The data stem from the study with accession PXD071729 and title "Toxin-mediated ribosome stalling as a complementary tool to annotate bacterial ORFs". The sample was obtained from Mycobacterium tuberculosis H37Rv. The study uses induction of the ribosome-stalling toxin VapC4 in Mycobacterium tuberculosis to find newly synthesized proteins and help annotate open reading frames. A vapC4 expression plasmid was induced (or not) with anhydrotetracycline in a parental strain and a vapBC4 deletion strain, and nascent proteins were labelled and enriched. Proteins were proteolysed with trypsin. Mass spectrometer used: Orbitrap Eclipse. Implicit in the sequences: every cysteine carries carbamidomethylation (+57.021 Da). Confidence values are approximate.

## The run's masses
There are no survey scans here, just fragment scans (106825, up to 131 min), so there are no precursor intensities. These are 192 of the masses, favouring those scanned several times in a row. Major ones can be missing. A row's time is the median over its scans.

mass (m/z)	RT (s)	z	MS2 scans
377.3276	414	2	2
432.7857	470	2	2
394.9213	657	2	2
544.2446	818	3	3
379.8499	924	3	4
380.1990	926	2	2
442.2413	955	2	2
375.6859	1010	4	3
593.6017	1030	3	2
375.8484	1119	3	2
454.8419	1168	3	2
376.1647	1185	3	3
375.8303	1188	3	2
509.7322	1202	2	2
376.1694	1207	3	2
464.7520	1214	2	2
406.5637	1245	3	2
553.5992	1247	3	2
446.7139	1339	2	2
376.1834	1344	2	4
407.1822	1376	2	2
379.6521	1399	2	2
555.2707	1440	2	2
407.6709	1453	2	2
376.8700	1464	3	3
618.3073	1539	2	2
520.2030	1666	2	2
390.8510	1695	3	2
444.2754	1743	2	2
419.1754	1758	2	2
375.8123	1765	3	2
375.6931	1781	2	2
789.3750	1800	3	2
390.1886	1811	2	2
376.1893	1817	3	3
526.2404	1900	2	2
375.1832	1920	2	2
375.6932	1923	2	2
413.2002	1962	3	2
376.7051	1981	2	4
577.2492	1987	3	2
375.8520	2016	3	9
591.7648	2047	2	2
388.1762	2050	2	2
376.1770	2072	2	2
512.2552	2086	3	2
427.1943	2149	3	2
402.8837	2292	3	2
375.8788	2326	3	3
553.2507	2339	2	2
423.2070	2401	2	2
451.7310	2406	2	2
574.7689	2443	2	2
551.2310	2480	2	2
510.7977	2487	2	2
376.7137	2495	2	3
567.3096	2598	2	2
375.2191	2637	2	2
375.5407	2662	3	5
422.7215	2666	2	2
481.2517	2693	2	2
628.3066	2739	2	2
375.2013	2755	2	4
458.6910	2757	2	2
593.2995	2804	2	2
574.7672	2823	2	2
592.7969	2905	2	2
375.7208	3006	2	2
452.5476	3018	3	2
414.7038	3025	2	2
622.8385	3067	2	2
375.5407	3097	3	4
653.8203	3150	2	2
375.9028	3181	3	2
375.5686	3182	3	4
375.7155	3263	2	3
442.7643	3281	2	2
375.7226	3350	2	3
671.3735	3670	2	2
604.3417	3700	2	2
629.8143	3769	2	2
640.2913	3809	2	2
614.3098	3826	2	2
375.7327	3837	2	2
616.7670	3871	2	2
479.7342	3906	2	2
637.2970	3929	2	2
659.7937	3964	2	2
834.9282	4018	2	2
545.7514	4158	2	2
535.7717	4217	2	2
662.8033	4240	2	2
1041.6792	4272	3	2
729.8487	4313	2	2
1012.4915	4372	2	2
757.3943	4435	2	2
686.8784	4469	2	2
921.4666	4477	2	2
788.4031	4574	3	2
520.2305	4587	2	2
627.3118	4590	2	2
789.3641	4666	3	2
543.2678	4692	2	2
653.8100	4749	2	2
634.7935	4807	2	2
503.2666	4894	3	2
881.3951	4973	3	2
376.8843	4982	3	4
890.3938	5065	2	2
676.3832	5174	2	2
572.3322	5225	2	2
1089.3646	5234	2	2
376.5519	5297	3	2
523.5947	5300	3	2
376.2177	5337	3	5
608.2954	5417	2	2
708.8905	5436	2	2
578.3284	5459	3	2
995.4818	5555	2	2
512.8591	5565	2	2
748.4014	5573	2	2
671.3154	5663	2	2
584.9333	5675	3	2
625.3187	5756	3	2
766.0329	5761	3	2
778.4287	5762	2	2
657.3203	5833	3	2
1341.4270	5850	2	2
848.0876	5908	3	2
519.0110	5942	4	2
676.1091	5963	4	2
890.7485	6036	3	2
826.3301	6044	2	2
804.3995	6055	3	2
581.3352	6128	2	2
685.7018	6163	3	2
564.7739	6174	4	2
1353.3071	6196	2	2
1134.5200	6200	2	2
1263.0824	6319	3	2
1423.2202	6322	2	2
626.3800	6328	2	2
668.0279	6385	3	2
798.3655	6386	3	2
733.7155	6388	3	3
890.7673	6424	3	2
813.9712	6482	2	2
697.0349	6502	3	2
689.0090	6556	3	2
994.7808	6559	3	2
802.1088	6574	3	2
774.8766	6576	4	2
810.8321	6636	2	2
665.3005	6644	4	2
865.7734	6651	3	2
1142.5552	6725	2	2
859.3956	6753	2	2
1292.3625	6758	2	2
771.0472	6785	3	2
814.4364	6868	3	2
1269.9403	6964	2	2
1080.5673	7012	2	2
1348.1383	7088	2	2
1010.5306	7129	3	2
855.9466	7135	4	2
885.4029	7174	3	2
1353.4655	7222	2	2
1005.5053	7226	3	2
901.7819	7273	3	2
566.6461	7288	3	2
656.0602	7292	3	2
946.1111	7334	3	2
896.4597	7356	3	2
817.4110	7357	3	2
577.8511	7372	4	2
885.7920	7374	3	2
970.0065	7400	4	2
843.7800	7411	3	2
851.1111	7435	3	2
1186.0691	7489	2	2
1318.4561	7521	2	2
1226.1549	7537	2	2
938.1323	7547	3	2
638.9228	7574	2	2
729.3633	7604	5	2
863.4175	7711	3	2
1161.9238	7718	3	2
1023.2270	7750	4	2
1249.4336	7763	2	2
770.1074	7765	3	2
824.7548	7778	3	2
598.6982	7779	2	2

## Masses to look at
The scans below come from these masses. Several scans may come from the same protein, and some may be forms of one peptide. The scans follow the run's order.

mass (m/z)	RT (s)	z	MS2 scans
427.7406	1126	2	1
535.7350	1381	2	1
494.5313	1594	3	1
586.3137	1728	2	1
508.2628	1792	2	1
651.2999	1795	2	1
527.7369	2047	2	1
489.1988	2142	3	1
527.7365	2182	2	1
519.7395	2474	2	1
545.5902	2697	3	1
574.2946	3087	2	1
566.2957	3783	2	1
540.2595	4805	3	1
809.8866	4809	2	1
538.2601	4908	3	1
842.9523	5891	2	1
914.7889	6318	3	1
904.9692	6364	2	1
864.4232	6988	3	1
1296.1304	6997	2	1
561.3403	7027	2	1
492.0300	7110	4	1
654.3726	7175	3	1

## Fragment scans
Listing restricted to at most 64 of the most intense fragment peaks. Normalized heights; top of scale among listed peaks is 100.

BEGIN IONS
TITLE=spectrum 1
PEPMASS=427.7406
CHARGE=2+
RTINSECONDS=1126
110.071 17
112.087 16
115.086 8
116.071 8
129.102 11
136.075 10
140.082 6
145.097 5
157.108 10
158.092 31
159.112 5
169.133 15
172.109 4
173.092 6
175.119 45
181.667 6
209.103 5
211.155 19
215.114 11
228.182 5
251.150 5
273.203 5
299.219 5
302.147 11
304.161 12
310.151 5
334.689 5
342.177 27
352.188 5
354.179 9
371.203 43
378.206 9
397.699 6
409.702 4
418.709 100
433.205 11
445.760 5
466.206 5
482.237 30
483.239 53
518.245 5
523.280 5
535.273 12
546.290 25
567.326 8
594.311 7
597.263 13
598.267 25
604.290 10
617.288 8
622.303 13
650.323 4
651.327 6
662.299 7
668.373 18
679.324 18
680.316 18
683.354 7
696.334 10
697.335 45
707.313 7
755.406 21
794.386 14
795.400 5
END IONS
Sequences that fit:
* VSTTYKR [95%]
Protein: Pyruvate kinase (pyk, P9WKE5)
Fragment matches: 112.087 is R-NH3 immonium | 136.075 is Y immonium | 157.108 is y1-H2O | 158.092 is y1-NH3 | 159.112 is a2 | 175.119 is y1 | 334.689 is y5^2 | 378.206 is y6^2 | 567.326 is y4 | 668.373 is y5 | 755.406 is y6
Likely co-fragmented peptide: RVDYSGR (2+, m/z 426.72): 371.203 is b3 | 482.237 is y4 | 597.263 is y5 | 696.334 is y6

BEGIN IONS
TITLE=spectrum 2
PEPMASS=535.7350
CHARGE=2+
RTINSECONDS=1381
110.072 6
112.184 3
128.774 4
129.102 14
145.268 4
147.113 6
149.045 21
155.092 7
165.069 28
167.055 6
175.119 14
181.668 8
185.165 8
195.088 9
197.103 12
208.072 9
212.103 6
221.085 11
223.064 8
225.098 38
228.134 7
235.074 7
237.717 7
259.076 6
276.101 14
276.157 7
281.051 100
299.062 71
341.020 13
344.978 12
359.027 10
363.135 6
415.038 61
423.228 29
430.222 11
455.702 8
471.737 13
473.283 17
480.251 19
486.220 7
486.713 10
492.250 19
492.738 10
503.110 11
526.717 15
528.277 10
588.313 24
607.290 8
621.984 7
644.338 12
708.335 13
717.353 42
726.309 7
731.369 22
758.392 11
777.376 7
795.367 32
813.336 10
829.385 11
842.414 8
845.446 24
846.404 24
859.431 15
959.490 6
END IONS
Sequences that fit:
* M[Oxidation]QSTDGM[Oxidation]IR [90%]
Protein: Pyruvate kinase (pyk, P9WKE5)
Fragment matches: 175.119 is y1 | 212.103 is b2-CH4SO | 259.076 is b2-NH3 | 276.101 is b2 | 363.135 is b3 | 607.290 is y5 | 644.338 is y6-CH4SO | 708.335 is y6 | 731.369 is y7-CH4SO | 795.367 is y7 | 859.431 is y8-CH4SO

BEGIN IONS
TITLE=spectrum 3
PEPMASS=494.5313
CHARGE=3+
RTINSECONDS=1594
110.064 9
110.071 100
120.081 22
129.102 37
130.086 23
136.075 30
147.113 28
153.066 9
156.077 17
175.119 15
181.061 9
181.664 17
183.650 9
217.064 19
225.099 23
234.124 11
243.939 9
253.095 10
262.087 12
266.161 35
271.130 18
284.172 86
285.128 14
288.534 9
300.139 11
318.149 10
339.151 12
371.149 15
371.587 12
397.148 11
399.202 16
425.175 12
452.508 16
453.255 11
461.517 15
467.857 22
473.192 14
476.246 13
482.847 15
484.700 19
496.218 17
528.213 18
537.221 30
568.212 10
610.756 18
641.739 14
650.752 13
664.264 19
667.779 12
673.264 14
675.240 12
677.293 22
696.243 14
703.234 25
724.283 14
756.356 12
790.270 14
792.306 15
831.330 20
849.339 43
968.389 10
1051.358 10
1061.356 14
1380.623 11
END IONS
Sequences that fit:
* M[Oxidation]NFSHGDYDDHK [99%]
Protein: Pyruvate kinase (pyk, P9WKE5)
Fragment matches: 110.071 is H immonium | 120.081 is F immonium | 129.102 is y1-H2O | 130.086 is y1-NH3 | 136.075 is Y immonium | 147.113 is y1 | 225.099 is int SH | 253.095 is int DH | 262.087 is b2 | 266.161 is y2-H2O | 284.172 is y2 | 339.151 is y5^2 | 397.148 is int SHGD | 399.202 is y3 | 425.175 is y7^2 | 484.700 is y8-H2O^2 | 496.218 is y4-H2O | 528.213 is y9-H2O^2 | 537.221 is y9^2 | 610.756 is y10^2 | 667.779 is y11^2 | 677.293 is y5 | 831.330 is y7-H2O | 849.339 is y7 | 968.389 is y8-H2O

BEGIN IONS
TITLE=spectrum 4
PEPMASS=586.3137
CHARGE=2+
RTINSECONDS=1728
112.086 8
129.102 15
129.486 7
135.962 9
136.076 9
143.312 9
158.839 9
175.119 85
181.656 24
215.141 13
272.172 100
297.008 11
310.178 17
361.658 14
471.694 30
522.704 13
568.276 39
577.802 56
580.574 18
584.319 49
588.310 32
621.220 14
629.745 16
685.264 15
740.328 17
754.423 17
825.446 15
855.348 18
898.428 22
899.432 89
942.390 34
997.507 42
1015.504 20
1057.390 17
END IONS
Sequences that fit:
* RLAQDAVAGDR [99%]
Protein: Pyruvate kinase (pyk, P9WKE5)
Fragment matches: 112.086 is R-NH3 immonium | 175.119 is y1 | 577.802 is precursor-NH3^2 | 584.319 is b5 | 588.310 is y6 | 754.423 is b7 | 825.446 is b8 | 997.507 is b10 | 1015.504 is y10

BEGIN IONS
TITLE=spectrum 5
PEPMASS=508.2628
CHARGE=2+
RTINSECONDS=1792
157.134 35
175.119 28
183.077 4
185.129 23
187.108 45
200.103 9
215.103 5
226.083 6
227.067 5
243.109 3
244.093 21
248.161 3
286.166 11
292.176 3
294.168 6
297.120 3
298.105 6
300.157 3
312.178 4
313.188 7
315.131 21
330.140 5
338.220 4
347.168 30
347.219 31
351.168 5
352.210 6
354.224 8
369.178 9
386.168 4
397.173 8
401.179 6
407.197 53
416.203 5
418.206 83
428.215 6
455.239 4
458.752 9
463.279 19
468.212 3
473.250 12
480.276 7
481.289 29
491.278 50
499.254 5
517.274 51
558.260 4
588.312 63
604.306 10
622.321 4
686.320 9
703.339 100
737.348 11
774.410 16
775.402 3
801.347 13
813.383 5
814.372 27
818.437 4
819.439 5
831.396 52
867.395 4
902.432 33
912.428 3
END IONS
Against scan 4, this peptide measures about 156.10 Da lighter. The peaks in common include that scan's y1 and y6. Shifted by that mass: that scan's b5 to 428.215 (b4 here).
Sequences that fit:
* LAQDAVAGDR [99%]
Protein: Pyruvate kinase (pyk, P9WKE5)
Fragment matches: 157.134 is a2 | 175.119 is y1 | 185.129 is b2 | 200.103 is int AQ | 244.093 is int QD | 313.188 is b3 | 315.131 is int AQD | 330.140 is y3-NH3 | 347.168 is y3 | 386.168 is int AQDA | 401.179 is y4-NH3 | 407.197 is y8-H2O^2 | 416.203 is y8^2 | 418.206 is y4 | 428.215 is b4 | 499.254 is b5 | 517.274 is y5 | 588.312 is y6 | 703.339 is y7 | 813.383 is y8-H2O | 814.372 is y8-NH3 | 831.396 is y8 | 902.432 is y9

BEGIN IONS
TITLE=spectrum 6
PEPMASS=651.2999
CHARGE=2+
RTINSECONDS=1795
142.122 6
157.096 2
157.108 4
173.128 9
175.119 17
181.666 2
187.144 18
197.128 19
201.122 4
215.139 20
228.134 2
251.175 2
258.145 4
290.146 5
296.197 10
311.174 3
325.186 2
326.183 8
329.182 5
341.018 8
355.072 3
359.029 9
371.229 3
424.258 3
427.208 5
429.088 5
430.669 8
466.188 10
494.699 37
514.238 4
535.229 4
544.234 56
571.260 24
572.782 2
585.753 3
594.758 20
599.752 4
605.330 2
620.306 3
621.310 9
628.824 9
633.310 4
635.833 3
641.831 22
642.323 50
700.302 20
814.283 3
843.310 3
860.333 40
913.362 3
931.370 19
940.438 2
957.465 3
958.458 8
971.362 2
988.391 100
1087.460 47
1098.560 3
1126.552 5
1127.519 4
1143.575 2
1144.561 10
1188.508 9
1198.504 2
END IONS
Sequences that fit:
* ITVGACEGSHDR [99%]
Protein: Pyruvate kinase (pyk, P9WKE5)
Fragment matches: 157.096 is int VG | 157.108 is y1-H2O | 173.128 is int TV-CO | 175.119 is y1 | 187.144 is a2 | 197.128 is b2-H2O | 201.122 is int TV | 215.139 is b2 | 228.134 is int VGA | 258.145 is int TVG | 290.146 is y2 | 296.197 is b3-H2O | 329.182 is int TVGA | 371.229 is b4 | 424.258 is b5-H2O | 427.208 is y3 | 430.669 is y7^2 | 466.188 is y8^2 | 494.699 is y9^2 | 514.238 is y4 | 535.229 is y10-H2O^2 | 544.234 is y10^2 | 571.260 is y5 | 585.753 is y11-H2O^2 | 594.758 is y11^2 | 700.302 is y6 | 843.310 is y7-NH3 | 860.333 is y7 | 913.362 is y8-H2O | 931.370 is y8 | 971.362 is y9-NH3 | 988.391 is y9 | 1087.460 is y10 | 1188.508 is y11

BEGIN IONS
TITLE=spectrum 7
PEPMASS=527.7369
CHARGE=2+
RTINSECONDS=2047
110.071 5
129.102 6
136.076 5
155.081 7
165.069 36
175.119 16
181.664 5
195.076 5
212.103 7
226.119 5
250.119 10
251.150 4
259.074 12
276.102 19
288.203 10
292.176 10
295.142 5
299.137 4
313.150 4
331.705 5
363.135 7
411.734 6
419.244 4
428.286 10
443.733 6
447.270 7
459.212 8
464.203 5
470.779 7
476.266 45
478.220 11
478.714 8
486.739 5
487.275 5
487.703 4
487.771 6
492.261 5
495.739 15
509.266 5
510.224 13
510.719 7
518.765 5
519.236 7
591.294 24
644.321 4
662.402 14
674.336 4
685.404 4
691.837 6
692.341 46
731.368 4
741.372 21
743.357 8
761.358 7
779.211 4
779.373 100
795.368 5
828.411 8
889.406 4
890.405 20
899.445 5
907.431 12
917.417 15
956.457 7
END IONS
Relative to scan 2, this peptide measures about 16.00 Da lighter. The peaks in common include scan 2's b2, b3 and y1. Moved by the same mass: that scan's y5 to 591.294, y6 to 692.341, y7 to 779.373.
Sequences that fit:
* M[Oxidation]QSTDGMIR [99%]
Protein: Pyruvate kinase (pyk, P9WKE5)
Fragment matches: 175.119 is y1 | 212.103 is b2-CH4SO | 259.074 is b2-NH3 | 276.102 is b2 | 288.203 is y2 | 299.137 is b3-CH4SO | 363.135 is b3 | 419.244 is y3 | 476.266 is y4 | 495.739 is precursor-CH4SO^2 | 591.294 is y5 | 674.336 is y6-H2O | 692.341 is y6 | 761.358 is y7-H2O | 779.373 is y7 | 890.405 is y8-NH3 | 907.431 is y8

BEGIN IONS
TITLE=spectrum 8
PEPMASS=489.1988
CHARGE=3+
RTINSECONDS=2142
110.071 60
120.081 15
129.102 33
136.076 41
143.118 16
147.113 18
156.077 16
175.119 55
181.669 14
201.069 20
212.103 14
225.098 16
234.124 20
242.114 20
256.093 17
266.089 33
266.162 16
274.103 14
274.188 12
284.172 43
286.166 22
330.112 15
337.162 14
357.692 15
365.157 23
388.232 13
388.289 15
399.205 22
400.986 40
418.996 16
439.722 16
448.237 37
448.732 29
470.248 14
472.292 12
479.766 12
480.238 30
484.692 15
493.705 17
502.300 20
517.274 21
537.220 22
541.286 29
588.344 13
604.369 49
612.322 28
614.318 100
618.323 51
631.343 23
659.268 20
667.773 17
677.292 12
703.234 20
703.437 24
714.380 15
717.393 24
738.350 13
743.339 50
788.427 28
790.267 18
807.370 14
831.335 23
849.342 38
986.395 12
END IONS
Compared with scan 3, this peptide measures about 16.00 Da lighter. Shared peaks include that scan's y1, y2, y3, y5, y7, y9^2 and y11^2.
Sequences that fit:
* MNFSHGDYDDHK [99%]
Protein: Pyruvate kinase (pyk, P9WKE5)
Fragment matches: 110.071 is H immonium | 120.081 is F immonium | 129.102 is y1-H2O | 136.076 is Y immonium | 147.113 is y1 | 266.162 is y2-H2O | 284.172 is y2 | 399.205 is y3 | 484.692 is y8-H2O^2 | 493.705 is y8^2 | 537.220 is y9^2 | 667.773 is y11^2 | 677.292 is y5 | 831.335 is y7-H2O | 849.342 is y7 | 986.395 is y8
Likely co-fragmented peptide: RVDQDELAAASHR (3+, m/z 489.92): 175.119 is y1 | 470.248 is y4 | 541.286 is y5 | 612.322 is y6 | 743.339 is b6

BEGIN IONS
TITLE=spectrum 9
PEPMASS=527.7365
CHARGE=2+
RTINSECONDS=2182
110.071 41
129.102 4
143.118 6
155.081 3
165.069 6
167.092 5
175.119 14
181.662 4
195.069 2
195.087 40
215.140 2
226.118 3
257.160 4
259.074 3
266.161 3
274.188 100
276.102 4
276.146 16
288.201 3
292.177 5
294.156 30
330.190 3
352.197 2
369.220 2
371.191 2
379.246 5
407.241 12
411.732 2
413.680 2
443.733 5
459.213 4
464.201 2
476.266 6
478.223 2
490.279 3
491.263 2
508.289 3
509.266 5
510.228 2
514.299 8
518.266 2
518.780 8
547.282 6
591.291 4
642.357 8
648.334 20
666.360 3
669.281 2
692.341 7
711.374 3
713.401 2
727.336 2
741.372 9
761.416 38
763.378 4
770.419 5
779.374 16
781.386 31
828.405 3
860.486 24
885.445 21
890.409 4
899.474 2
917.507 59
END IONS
Same precursor as scan 7, but 2 min later. Shared peaks include that scan's b2, y1, y2, y4, y5, y6 and y7.
Sequences that fit:
* M[Oxidation]QSTDGMIR [90%]
Protein: Pyruvate kinase (pyk, P9WKE5)
Fragment matches: 175.119 is y1 | 259.074 is b2-NH3 | 276.102 is b2 | 288.201 is y2 | 476.266 is y4 | 591.291 is y5 | 692.341 is y6 | 779.374 is y7 | 890.409 is y8-NH3
Likely co-fragmented peptide: HGVITSADVR (2+, m/z 527.79): 195.087 is b2 | 274.188 is y2 | 294.156 is b3 | 407.241 is b4 | 508.289 is b5 | 547.282 is y5 | 648.334 is y6 | 666.360 is b7 | 761.416 is y7 | 781.386 is b8 | 860.486 is y8 | 917.507 is y9

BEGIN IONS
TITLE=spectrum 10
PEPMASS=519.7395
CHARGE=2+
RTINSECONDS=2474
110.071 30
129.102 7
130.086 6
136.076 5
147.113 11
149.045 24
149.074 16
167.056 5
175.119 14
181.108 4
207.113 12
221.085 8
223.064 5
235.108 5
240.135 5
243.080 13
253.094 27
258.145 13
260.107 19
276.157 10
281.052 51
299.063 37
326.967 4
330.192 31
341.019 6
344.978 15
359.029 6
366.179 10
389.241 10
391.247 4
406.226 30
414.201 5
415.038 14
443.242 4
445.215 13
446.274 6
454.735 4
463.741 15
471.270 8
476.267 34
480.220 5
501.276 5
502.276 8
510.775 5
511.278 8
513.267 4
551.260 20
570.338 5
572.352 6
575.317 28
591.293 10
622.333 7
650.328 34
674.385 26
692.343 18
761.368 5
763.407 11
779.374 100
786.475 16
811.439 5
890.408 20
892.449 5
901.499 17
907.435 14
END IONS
Relative to scan 9, the neutral mass is about 15.99 Da lighter. Recurring here: that scan's y1, y4, y5, y6 and y7. Shifted by that mass: that scan's b2 to 260.107.
Sequences that fit:
* MQSTDGMIR [99%]
Protein: Pyruvate kinase (pyk, P9WKE5)
Fragment matches: 175.119 is y1 | 243.080 is b2-NH3 | 260.107 is b2 | 445.215 is y8-H2O^2 | 476.267 is y4 | 591.293 is y5 | 692.343 is y6 | 761.368 is y7-H2O | 779.374 is y7 | 890.408 is y8-NH3 | 907.435 is y8
Likely co-fragmented peptide: HDGVAAVIEK (2+, m/z 519.78): 147.113 is y1 | 253.094 is b2 | 276.157 is y2 | 389.241 is y3 | 480.220 is b5 | 551.260 is b6 | 650.328 is b7 | 763.407 is b8 | 786.475 is y8 | 892.449 is b9 | 901.499 is y9

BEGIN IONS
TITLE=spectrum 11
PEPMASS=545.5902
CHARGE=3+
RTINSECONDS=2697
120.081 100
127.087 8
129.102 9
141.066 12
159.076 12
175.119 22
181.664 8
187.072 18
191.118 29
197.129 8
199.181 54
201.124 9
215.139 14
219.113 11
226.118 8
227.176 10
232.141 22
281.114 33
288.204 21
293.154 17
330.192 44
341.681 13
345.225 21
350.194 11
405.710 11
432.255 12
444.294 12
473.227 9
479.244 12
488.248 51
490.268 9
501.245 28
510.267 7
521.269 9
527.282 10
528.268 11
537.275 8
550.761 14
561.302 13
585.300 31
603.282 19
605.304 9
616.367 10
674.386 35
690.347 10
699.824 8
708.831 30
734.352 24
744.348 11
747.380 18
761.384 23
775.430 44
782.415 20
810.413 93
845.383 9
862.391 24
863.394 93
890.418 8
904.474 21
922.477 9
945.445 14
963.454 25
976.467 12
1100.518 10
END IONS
Sequences that fit:
* FASGATHW[Oxidation]AEGETVR [75%]
Protein: Pyruvate kinase (pyk, P9WKE5), if the peptide is right
Fragment matches: 120.081 is F immonium | 175.119 is y1 | 191.118 is a2 | 219.113 is b2 | 473.227 is y8-H2O^2 | 550.761 is y9^2 | 561.302 is y5 | 690.347 is y6 | 699.824 is y13-H2O^2 | 708.831 is y13^2 | 744.348 is y14^2 | 761.384 is y7 | 945.445 is y8-H2O | 963.454 is y8 | 1100.518 is y9

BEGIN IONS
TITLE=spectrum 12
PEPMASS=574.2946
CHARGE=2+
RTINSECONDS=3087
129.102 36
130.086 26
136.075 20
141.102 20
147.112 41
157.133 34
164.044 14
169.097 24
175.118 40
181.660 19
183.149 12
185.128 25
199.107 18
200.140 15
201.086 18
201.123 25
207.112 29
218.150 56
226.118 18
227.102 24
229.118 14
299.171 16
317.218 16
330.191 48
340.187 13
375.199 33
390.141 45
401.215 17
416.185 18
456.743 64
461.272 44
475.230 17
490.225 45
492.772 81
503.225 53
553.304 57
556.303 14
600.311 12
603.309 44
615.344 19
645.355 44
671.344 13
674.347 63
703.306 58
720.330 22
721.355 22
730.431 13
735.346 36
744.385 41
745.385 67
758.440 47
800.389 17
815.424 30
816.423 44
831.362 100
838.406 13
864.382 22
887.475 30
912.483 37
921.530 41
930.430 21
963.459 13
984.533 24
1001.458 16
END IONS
Sequences that fit:
* AYPAETLPER as its M+1 isotope [90%]
Protein: ECF RNA polymerase sigma factor SigD (sigD, P9WGG9)
Fragment matches: 136.075 is Y immonium | 175.118 is y1 | 207.112 is a2 | 299.171 is y5-H2O^2 | 401.215 is y3 | 456.743 is y8^2 | 615.344 is y5 | 744.385 is y6 | 815.424 is y7 | 912.483 is y8
Likely co-fragmented peptide: QAVTAAGSGCAAAIDAER (3+, m/z 573.61): 375.199 is y3 | 490.225 is y4 | 603.309 is y5 | 674.347 is y6 | 745.385 is y7 | 816.423 is y8

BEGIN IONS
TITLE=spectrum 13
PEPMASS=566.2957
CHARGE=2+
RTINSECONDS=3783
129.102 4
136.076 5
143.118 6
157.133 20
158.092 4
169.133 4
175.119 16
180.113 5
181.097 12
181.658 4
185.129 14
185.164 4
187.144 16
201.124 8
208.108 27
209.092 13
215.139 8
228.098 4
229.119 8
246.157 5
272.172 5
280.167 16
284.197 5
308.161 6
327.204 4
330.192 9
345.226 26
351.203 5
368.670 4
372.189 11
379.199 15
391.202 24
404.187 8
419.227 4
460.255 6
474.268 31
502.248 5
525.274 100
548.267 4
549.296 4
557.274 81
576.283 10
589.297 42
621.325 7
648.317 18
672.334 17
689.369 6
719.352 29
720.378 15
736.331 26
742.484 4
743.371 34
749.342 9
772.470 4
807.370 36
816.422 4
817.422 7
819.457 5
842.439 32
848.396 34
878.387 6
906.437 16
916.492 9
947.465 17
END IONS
Sequences that fit:
* ALVEAGMDVAR [99%]
Protein: Pyruvate kinase (pyk, P9WKE5)
Fragment matches: 157.133 is a2 | 158.092 is y1-NH3 | 175.119 is y1 | 185.129 is b2 | 246.157 is y2 | 284.197 is b3 | 345.226 is y3 | 460.255 is y4 | 648.317 is y6 | 672.334 is b7 | 719.352 is y7 | 848.396 is y8 | 947.465 is y9
Likely co-fragmented peptide: KSELYVVEGDSAGGSAK (3+, m/z 566.28): 419.227 is y5 | 621.325 is b5 | 749.342 is y9 | 878.387 is y10

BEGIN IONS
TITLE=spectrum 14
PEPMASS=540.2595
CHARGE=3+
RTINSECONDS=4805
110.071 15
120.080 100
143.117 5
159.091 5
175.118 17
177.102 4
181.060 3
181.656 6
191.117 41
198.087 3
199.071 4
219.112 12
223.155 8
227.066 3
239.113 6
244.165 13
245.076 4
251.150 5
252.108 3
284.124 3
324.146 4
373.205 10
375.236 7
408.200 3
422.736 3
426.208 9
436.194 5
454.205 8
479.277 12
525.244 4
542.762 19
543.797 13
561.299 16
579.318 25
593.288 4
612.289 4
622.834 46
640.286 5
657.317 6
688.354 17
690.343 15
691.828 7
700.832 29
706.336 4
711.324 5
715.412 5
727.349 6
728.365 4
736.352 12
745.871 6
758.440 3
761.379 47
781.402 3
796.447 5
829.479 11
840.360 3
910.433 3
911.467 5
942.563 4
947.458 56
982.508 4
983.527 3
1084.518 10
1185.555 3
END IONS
Sequences that fit:
* FASGATHWAEGETVR [99%]
Protein: Pyruvate kinase (pyk, P9WKE5)
Fragment matches: 110.071 is H immonium | 120.080 is F immonium | 159.091 is W immonium | 175.118 is y1 | 191.117 is a2 | 219.112 is b2 | 239.113 is int TH | 324.146 is int HW | 375.236 is y3 | 542.762 is y9^2 | 561.299 is y5 | 593.288 is y10^2 | 657.317 is y12^2 | 690.343 is y6 | 691.828 is y13-H2O^2 | 700.832 is y13^2 | 727.349 is y14-H2O^2 | 736.352 is y14^2 | 761.379 is y7 | 947.458 is y8 | 1084.518 is y9 | 1185.555 is y10

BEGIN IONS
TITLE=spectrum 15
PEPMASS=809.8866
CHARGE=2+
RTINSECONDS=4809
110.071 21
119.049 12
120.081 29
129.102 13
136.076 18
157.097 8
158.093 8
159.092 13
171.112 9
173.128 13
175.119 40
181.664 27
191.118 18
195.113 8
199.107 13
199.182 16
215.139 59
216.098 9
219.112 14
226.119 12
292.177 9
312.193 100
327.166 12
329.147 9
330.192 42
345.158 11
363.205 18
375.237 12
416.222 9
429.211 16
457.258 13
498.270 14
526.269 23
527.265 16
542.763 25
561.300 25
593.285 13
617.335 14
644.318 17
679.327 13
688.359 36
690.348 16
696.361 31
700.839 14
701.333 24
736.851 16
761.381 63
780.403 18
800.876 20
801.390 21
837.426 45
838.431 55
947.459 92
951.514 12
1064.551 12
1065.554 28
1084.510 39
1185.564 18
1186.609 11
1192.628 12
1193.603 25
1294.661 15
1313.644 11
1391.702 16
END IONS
The same neutral mass as scan 14, in a different charge state and at about the same time. Shared peaks include scan 14's y6, y7, y8, y9, y9^2, y10, y10^2 and y13^2.
Sequences that fit:
* FASGATHWAEGETVR [99%]
Protein: Pyruvate kinase (pyk, P9WKE5)
Fragment matches: 110.071 is H immonium | 120.081 is F immonium | 158.093 is y1-NH3 | 159.092 is W immonium | 175.119 is y1 | 191.118 is a2 | 216.098 is int ASG | 219.112 is b2 | 345.158 is b4-H2O | 375.237 is y3 | 542.763 is y9^2 | 561.300 is y5 | 593.285 is y10^2 | 690.348 is y6 | 700.839 is y13^2 | 761.381 is y7 | 800.876 is precursor-H2O^2 | 947.459 is y8 | 1084.510 is y9 | 1185.564 is y10 | 1313.644 is y12
Likely co-fragmented peptide: LLPTGANLGYGTAVNR (2+, m/z 808.94): 617.335 is y6 | 780.403 is y7 | 837.426 is y8 | 1064.551 is y10

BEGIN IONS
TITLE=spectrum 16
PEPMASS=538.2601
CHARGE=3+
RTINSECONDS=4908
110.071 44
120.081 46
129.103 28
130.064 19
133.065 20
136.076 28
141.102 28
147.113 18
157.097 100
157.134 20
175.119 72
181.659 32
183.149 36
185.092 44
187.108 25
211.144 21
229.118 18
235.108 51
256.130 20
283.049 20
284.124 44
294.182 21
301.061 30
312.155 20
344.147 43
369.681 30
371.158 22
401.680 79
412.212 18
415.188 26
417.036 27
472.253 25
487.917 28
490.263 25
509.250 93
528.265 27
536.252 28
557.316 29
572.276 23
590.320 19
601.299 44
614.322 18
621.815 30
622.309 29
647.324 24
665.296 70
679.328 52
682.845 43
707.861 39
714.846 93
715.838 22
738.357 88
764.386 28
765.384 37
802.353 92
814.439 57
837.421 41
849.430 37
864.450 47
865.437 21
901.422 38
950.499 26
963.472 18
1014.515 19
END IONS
Sequences that fit:
* SPADVELVHEVM[Oxidation]DR [99%]
Protein: Pyruvate kinase (pyk, P9WKE5)
Fragment matches: 110.071 is H immonium | 157.097 is a2 | 175.119 is y1 | 185.092 is b2 | 256.130 is b3 | 284.124 is int PAD | 344.147 is int DVE | 369.681 is y6-CH4SO^2 | 371.158 is b4 | 401.680 is y6^2 | 472.253 is y4-CH4SO | 509.250 is y13^3 | 536.252 is y4 | 572.276 is y9^2 | 601.299 is y5-CH4SO | 621.815 is y10^2 | 647.324 is y11-CH4SO^2 | 665.296 is y5 | 679.328 is y11^2 | 682.845 is y12-CH4SO^2 | 714.846 is y12^2 | 738.357 is y6-CH4SO | 802.353 is y6 | 837.421 is y7-CH4SO | 901.422 is y7 | 1014.515 is y8

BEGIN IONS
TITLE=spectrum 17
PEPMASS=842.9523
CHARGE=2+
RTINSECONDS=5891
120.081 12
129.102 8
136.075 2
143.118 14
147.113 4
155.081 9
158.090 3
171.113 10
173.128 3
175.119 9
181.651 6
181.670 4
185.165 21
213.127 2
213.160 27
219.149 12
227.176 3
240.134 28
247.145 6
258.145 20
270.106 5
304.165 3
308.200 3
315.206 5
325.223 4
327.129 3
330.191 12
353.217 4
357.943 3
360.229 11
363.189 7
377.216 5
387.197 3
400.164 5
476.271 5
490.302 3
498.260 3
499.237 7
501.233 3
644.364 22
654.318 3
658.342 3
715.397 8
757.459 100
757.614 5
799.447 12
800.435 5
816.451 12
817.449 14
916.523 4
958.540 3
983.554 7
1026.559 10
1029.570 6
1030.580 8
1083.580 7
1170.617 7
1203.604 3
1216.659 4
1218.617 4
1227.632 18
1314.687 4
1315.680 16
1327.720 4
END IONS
Sequences that fit:
* GISLPGMNVTAPALSEK [99%]
Protein: Pyruvate kinase (pyk, P9WKE5)
Fragment matches: 129.102 is y1-H2O | 143.118 is a2 | 147.113 is y1 | 171.113 is b2 | 240.134 is b3-H2O | 258.145 is b3 | 353.217 is b4-H2O | 363.189 is y3 | 400.164 is int PGMN | 476.271 is y4 | 498.260 is int PALSE | 499.237 is int PGMNV | 644.364 is y6 | 715.397 is y7 | 816.451 is y8 | 1029.570 is y10 | 1314.687 is y13
Likely co-fragmented peptide: IVFVGSGPGDPGLLTTR (2+, m/z 843.47): 175.119 is y1 | 213.160 is b2 | 360.229 is b3 | 377.216 is y3 | 490.302 is y4 | 757.459 is y7 | 1026.559 is y10 | 1083.580 is y11 | 1170.617 is y12 | 1227.632 is y13

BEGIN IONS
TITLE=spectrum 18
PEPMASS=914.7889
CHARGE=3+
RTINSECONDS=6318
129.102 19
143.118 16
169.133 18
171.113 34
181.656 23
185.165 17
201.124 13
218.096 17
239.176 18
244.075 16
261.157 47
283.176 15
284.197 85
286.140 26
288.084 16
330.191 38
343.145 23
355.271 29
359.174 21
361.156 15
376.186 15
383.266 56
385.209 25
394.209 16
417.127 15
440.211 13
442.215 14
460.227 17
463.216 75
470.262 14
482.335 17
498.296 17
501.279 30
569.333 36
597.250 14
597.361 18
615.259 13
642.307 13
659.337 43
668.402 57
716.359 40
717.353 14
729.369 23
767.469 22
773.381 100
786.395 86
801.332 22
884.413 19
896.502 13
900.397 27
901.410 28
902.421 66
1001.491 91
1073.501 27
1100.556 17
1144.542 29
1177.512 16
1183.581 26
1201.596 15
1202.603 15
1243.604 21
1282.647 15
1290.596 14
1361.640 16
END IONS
Sequences that fit:
* VALVVDAVEGDDVVCTVVEGGPVSDNK [99%]
Protein: Pyruvate kinase (pyk, P9WKE5)
Fragment matches: 129.102 is y1-H2O | 143.118 is a2 | 171.113 is b2 | 201.124 is int TV | 261.157 is y2 | 284.197 is b3 | 286.140 is int VDA | 288.084 is int GDD | 343.145 is int VCT-H2O | 355.271 is a4 | 361.156 is int VCT | 376.186 is y3 | 383.266 is b4 | 385.209 is int VVDA | 417.127 is int EGDD | 463.216 is y4 | 482.335 is b5 | 597.361 is b6 | 642.307 is y6-NH3 | 659.337 is y6 | 668.402 is b7 | 716.359 is y7 | 767.469 is b8 | 773.381 is y8 | 884.413 is y9-H2O | 896.502 is b9 | 902.421 is y9 | 1001.491 is y10 | 1073.501 is y21^2 | 1100.556 is y11 | 1183.581 is b12 | 1282.647 is b13 | 1361.640 is y13
Likely co-fragmented peptide: NMITGAAQM[Oxidation]DGAILVVAATDGPMPQTR (3+, m/z 915.79): 359.174 is b3 | 460.227 is b4 | 501.279 is y4 | 729.369 is y6 | 786.395 is y7 | 1144.542 is y11 | 1243.604 is y12

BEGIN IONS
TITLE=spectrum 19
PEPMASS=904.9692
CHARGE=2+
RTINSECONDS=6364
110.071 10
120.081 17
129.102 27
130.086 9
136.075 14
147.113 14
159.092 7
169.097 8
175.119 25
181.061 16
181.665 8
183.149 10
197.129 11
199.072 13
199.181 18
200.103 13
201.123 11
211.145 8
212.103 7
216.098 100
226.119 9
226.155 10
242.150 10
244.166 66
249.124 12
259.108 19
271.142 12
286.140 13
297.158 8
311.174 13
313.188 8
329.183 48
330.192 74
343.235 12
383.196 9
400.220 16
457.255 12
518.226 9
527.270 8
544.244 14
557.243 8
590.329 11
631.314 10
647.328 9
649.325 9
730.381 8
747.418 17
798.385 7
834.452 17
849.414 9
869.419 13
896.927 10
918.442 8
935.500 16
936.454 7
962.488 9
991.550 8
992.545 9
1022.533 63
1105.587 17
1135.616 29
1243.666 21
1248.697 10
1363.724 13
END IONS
Sequences that fit:
* SQLAMTWGTETFIVPK [90%]
Protein: Pyruvate kinase (pyk, P9WKE5)
Fragment matches: 120.081 is F immonium | 129.102 is y1-H2O | 130.086 is y1-NH3 | 147.113 is y1 | 159.092 is W immonium | 199.072 is b2-NH3 | 216.098 is b2 | 226.155 is y2-H2O | 244.166 is y2 | 311.174 is b3-H2O | 313.188 is int QLA | 329.183 is b3 | 343.235 is y3 | 383.196 is b4-NH3 | 400.220 is b4 | 991.550 is y9 | 992.545 is y9 iso1

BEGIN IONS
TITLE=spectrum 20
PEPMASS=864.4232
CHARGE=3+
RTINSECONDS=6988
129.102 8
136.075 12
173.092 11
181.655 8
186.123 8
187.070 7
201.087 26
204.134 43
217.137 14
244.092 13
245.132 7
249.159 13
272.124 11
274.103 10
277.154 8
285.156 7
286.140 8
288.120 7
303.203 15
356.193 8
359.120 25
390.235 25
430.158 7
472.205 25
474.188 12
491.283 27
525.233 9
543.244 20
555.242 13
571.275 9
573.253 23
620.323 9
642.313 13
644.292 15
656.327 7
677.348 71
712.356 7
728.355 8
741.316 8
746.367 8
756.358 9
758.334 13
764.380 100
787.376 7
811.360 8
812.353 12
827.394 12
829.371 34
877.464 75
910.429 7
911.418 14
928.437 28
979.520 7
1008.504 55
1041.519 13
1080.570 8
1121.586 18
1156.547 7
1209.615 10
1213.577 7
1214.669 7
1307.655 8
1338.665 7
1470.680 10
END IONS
Sequences that fit:
* AEASDVANAVLDGADALMLSGETSVGK [99%]
Protein: Pyruvate kinase (pyk, P9WKE5)
Fragment matches: 129.102 is y1-H2O | 173.092 is a2 | 186.123 is y2-H2O | 187.070 is int AD | 201.087 is b2 | 204.134 is y2 | 217.137 is int LM-CO | 244.092 is int DGA | 245.132 is int LM | 272.124 is b3 | 274.103 is int ASD | 285.156 is int VAN | 286.140 is int DVA | 288.120 is int EAS | 303.203 is y3 | 356.193 is int VANA | 359.120 is int DGAD | 390.235 is y4 | 474.188 is b5 | 491.283 is y5 | 555.242 is b6-H2O | 573.253 is b6 | 620.323 is y6 | 644.292 is b7 | 677.348 is y7 | 746.367 is y8-H2O | 758.334 is b8 | 764.380 is y8 | 811.360 is b9-H2O | 812.353 is b9-NH3 | 829.371 is b9 | 877.464 is y9 | 910.429 is b10-H2O | 911.418 is b10-NH3 | 928.437 is b10 | 1008.504 is y10 | 1041.519 is b11 | 1121.586 is y11 | 1156.547 is b12 | 1213.577 is b13 | 1307.655 is y13 | 1470.680 is b16

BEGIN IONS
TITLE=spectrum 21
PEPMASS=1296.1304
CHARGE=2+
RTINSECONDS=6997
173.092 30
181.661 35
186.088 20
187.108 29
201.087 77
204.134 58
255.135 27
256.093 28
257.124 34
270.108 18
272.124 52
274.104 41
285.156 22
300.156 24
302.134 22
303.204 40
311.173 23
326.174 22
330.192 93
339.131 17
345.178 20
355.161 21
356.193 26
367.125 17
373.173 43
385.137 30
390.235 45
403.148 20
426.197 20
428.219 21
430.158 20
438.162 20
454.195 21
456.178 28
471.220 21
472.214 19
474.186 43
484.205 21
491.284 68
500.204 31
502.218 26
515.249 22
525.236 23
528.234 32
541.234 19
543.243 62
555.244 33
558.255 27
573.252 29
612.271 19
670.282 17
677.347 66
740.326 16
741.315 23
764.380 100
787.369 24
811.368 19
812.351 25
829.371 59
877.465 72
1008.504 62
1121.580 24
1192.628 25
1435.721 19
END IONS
Same neutral mass as scan 20, at another charge and at about the same time. Recurring here: scan 20's y3, y4, y5, y7, y8, y9, y10 and y11.
Sequences that fit:
* AEASDVANAVLDGADALMLSGETSVGK [99%]
Protein: Pyruvate kinase (pyk, P9WKE5)
Fragment matches: 173.092 is a2 | 186.088 is int AN | 187.108 is y2-NH3 | 201.087 is b2 | 204.134 is y2 | 256.093 is int ASD-H2O | 257.124 is int ANA | 272.124 is b3 | 274.104 is int ASD | 285.156 is int VAN | 300.156 is int DAL | 302.134 is int SDV | 303.204 is y3 | 345.178 is int TSVG | 356.193 is int VANA | 373.173 is int ASDV | 390.235 is y4 | 403.148 is int EASD | 456.178 is b5-H2O | 474.186 is b5 | 491.284 is y5 | 555.244 is b6-H2O | 573.252 is b6 | 677.347 is y7 | 740.326 is b8-H2O | 764.380 is y8 | 812.351 is b9-NH3 | 829.371 is b9 | 877.465 is y9 | 1008.504 is y10 | 1121.580 is y11 | 1192.628 is y12 | 1435.721 is y15

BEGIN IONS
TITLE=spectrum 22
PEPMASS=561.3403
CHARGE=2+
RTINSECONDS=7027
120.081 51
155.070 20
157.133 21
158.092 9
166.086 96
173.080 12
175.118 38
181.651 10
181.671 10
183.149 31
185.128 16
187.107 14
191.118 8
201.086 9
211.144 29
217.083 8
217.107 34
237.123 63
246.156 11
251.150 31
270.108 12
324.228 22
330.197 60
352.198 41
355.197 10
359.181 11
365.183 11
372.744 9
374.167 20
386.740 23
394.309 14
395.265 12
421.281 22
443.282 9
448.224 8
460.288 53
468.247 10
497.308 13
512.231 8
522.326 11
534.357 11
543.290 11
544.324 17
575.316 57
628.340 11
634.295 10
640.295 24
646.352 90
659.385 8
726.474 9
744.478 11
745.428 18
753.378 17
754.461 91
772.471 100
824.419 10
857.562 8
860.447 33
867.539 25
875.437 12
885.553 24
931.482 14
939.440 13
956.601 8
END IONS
Sequences that fit:
* LHTPLPLLAF [99%]
Protein: Pyruvate kinase (pyk, P9WKE5)
Fragment matches: 120.081 is F immonium | 157.133 is int LA-CO | 166.086 is y1 | 183.149 is int PL-CO | 185.128 is int LA | 211.144 is int PL | 237.123 is y2 | 251.150 is b2 | 324.228 is int LPL | 330.197 is b6^2 | 352.198 is b3 | 386.740 is b7^2 | 395.265 is int PLLA | 421.281 is int PLPL | 443.282 is b8^2 | 544.324 is b5-H2O | 659.385 is b6 | 744.478 is a7 | 754.461 is b7-H2O | 772.471 is b7 | 857.562 is a8 | 867.539 is b8-H2O | 885.553 is b8 | 956.601 is b9

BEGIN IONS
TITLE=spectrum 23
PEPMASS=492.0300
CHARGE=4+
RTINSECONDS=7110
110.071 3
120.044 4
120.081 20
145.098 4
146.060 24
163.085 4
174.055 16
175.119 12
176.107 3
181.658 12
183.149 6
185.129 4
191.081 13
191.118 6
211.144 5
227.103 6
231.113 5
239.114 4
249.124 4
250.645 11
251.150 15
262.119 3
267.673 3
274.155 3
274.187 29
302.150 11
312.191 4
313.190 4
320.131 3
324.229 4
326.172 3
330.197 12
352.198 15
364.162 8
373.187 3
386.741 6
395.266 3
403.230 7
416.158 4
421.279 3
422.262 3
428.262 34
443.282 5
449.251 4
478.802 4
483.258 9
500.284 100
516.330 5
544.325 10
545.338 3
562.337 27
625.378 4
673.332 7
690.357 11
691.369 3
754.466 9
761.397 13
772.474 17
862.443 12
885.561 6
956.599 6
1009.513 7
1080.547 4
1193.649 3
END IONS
Relative to scan 22, this peptide measures about 843.42 Da heavier. Recurring here: scan 22's b2, b3, b6^2, b7, b7^2, b8, b8^2 and b9. Moved by the same mass: scan 22's y1 to 1009.513 (y8 here), y2 to 1080.547 (y9 here).
Sequences that fit:
* LHTPLPLLAFTAW[Trp->Kynurenin]PEVR [90%]
Protein: Pyruvate kinase (pyk, P9WKE5)
Fragment matches: 110.071 is H immonium | 120.081 is F immonium | 175.119 is y1 | 183.149 is int PL-CO | 185.129 is int LA | 211.144 is int PL | 227.103 is int PE | 231.113 is int FT-H2O | 239.114 is int HT | 249.124 is int FT | 250.645 is y4^2 | 251.150 is b2 | 262.119 is int AW[Trp->Kynurenin] | 274.187 is y2 | 312.191 is int TPL | 324.229 is int LPL | 326.172 is int PEV | 330.197 is b6^2 | 352.198 is b3 | 386.741 is b7^2 | 395.266 is int PLLA | 403.230 is y3 | 421.279 is int PLPL | 443.282 is b8^2 | 449.251 is b4 | 478.802 is b9^2 | 483.258 is y4-NH3 | 500.284 is y4 | 544.325 is b5-H2O | 562.337 is b5 | 673.332 is y5-NH3 | 690.357 is y5 | 754.466 is b7-H2O | 761.397 is y6 | 772.474 is b7 | 862.443 is y7 | 885.561 is b8 | 956.599 is b9 | 1009.513 is y8 | 1080.547 is y9

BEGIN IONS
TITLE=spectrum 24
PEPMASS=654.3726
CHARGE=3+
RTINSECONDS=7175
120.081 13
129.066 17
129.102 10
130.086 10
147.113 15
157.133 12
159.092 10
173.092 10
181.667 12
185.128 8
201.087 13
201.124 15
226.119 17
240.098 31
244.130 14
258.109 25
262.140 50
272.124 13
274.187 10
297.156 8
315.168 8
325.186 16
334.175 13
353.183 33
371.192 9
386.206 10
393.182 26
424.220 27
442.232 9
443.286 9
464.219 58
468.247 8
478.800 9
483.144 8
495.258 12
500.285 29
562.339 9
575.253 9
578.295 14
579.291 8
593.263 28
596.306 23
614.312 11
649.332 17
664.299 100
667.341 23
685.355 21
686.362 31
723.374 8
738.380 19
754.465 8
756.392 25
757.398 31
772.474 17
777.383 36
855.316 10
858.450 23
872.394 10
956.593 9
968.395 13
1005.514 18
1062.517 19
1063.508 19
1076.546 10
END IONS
Relative to scan 23, the neutral mass is about 3.99 Da lighter. Shared peaks include scan 23's b5, b7, b8^2, b9, b9^2, y2 and y4. Shifted by that mass: that scan's y5 to 686.362, y6 to 757.398, y7 to 858.450, y8 to 1005.514, y9 to 1076.546.
Sequences that fit:
* LHTPLPLLAFTAWPEVR [99%]
Protein: Pyruvate kinase (pyk, P9WKE5)
Fragment matches: 120.081 is F immonium | 159.092 is W immonium | 274.187 is y2 | 386.206 is y3-NH3 | 443.286 is b8^2 | 478.800 is b9^2 | 500.285 is y4 | 562.339 is b5 | 686.362 is y5 | 754.465 is b7-H2O | 757.398 is y6 | 772.474 is b7 | 858.450 is y7 | 956.593 is b9 | 1005.514 is y8 | 1076.546 is y9

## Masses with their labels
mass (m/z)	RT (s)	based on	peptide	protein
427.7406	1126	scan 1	VSTTYKR	pyk
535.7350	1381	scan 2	M[Oxidation]QSTDGM[Oxidation]IR	pyk
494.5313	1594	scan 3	M[Oxidation]NFSHGDYDDHK	pyk
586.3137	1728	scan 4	RLAQDAVAGDR	pyk
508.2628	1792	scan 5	LAQDAVAGDR	pyk
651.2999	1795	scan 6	ITVGACEGSHDR	pyk
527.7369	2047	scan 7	M[Oxidation]QSTDGMIR	pyk
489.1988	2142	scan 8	MNFSHGDYDDHK	pyk
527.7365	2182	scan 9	M[Oxidation]QSTDGMIR	pyk
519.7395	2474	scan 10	MQSTDGMIR	pyk
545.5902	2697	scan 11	FASGATHW[Oxidation]AEGETVR (uncertain)	pyk, if the peptide is right
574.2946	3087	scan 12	AYPAETLPER as its M+1 isotope	sigD
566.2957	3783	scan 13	ALVEAGMDVAR	pyk
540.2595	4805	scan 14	FASGATHWAEGETVR	pyk
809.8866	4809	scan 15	FASGATHWAEGETVR	pyk
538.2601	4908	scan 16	SPADVELVHEVM[Oxidation]DR	pyk
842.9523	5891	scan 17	GISLPGMNVTAPALSEK	pyk
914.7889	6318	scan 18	VALVVDAVEGDDVVCTVVEGGPVSDNK	pyk
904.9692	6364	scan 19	SQLAMTWGTETFIVPK	pyk
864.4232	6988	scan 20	AEASDVANAVLDGADALMLSGETSVGK	pyk
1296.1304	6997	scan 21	AEASDVANAVLDGADALMLSGETSVGK	pyk
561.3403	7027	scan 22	LHTPLPLLAF	pyk
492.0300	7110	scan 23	LHTPLPLLAFTAW[Trp->Kynurenin]PEVR	pyk
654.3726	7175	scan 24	LHTPLPLLAFTAWPEVR	pyk

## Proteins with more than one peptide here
- Scans 1, 2, 3, 4, 5, 6, 7, 8, 9, 10, 13, 14, 15, 16, 17, 18, 19, 20, 21, 22, 23 and 24: 15 peptides of Pyruvate kinase (pyk, P9WKE5). These scans cover residues 23-45, 78-121, 129-172, 195-208, 291-317 and 386-427 of its 472 residues. Scan 11 may belong here too.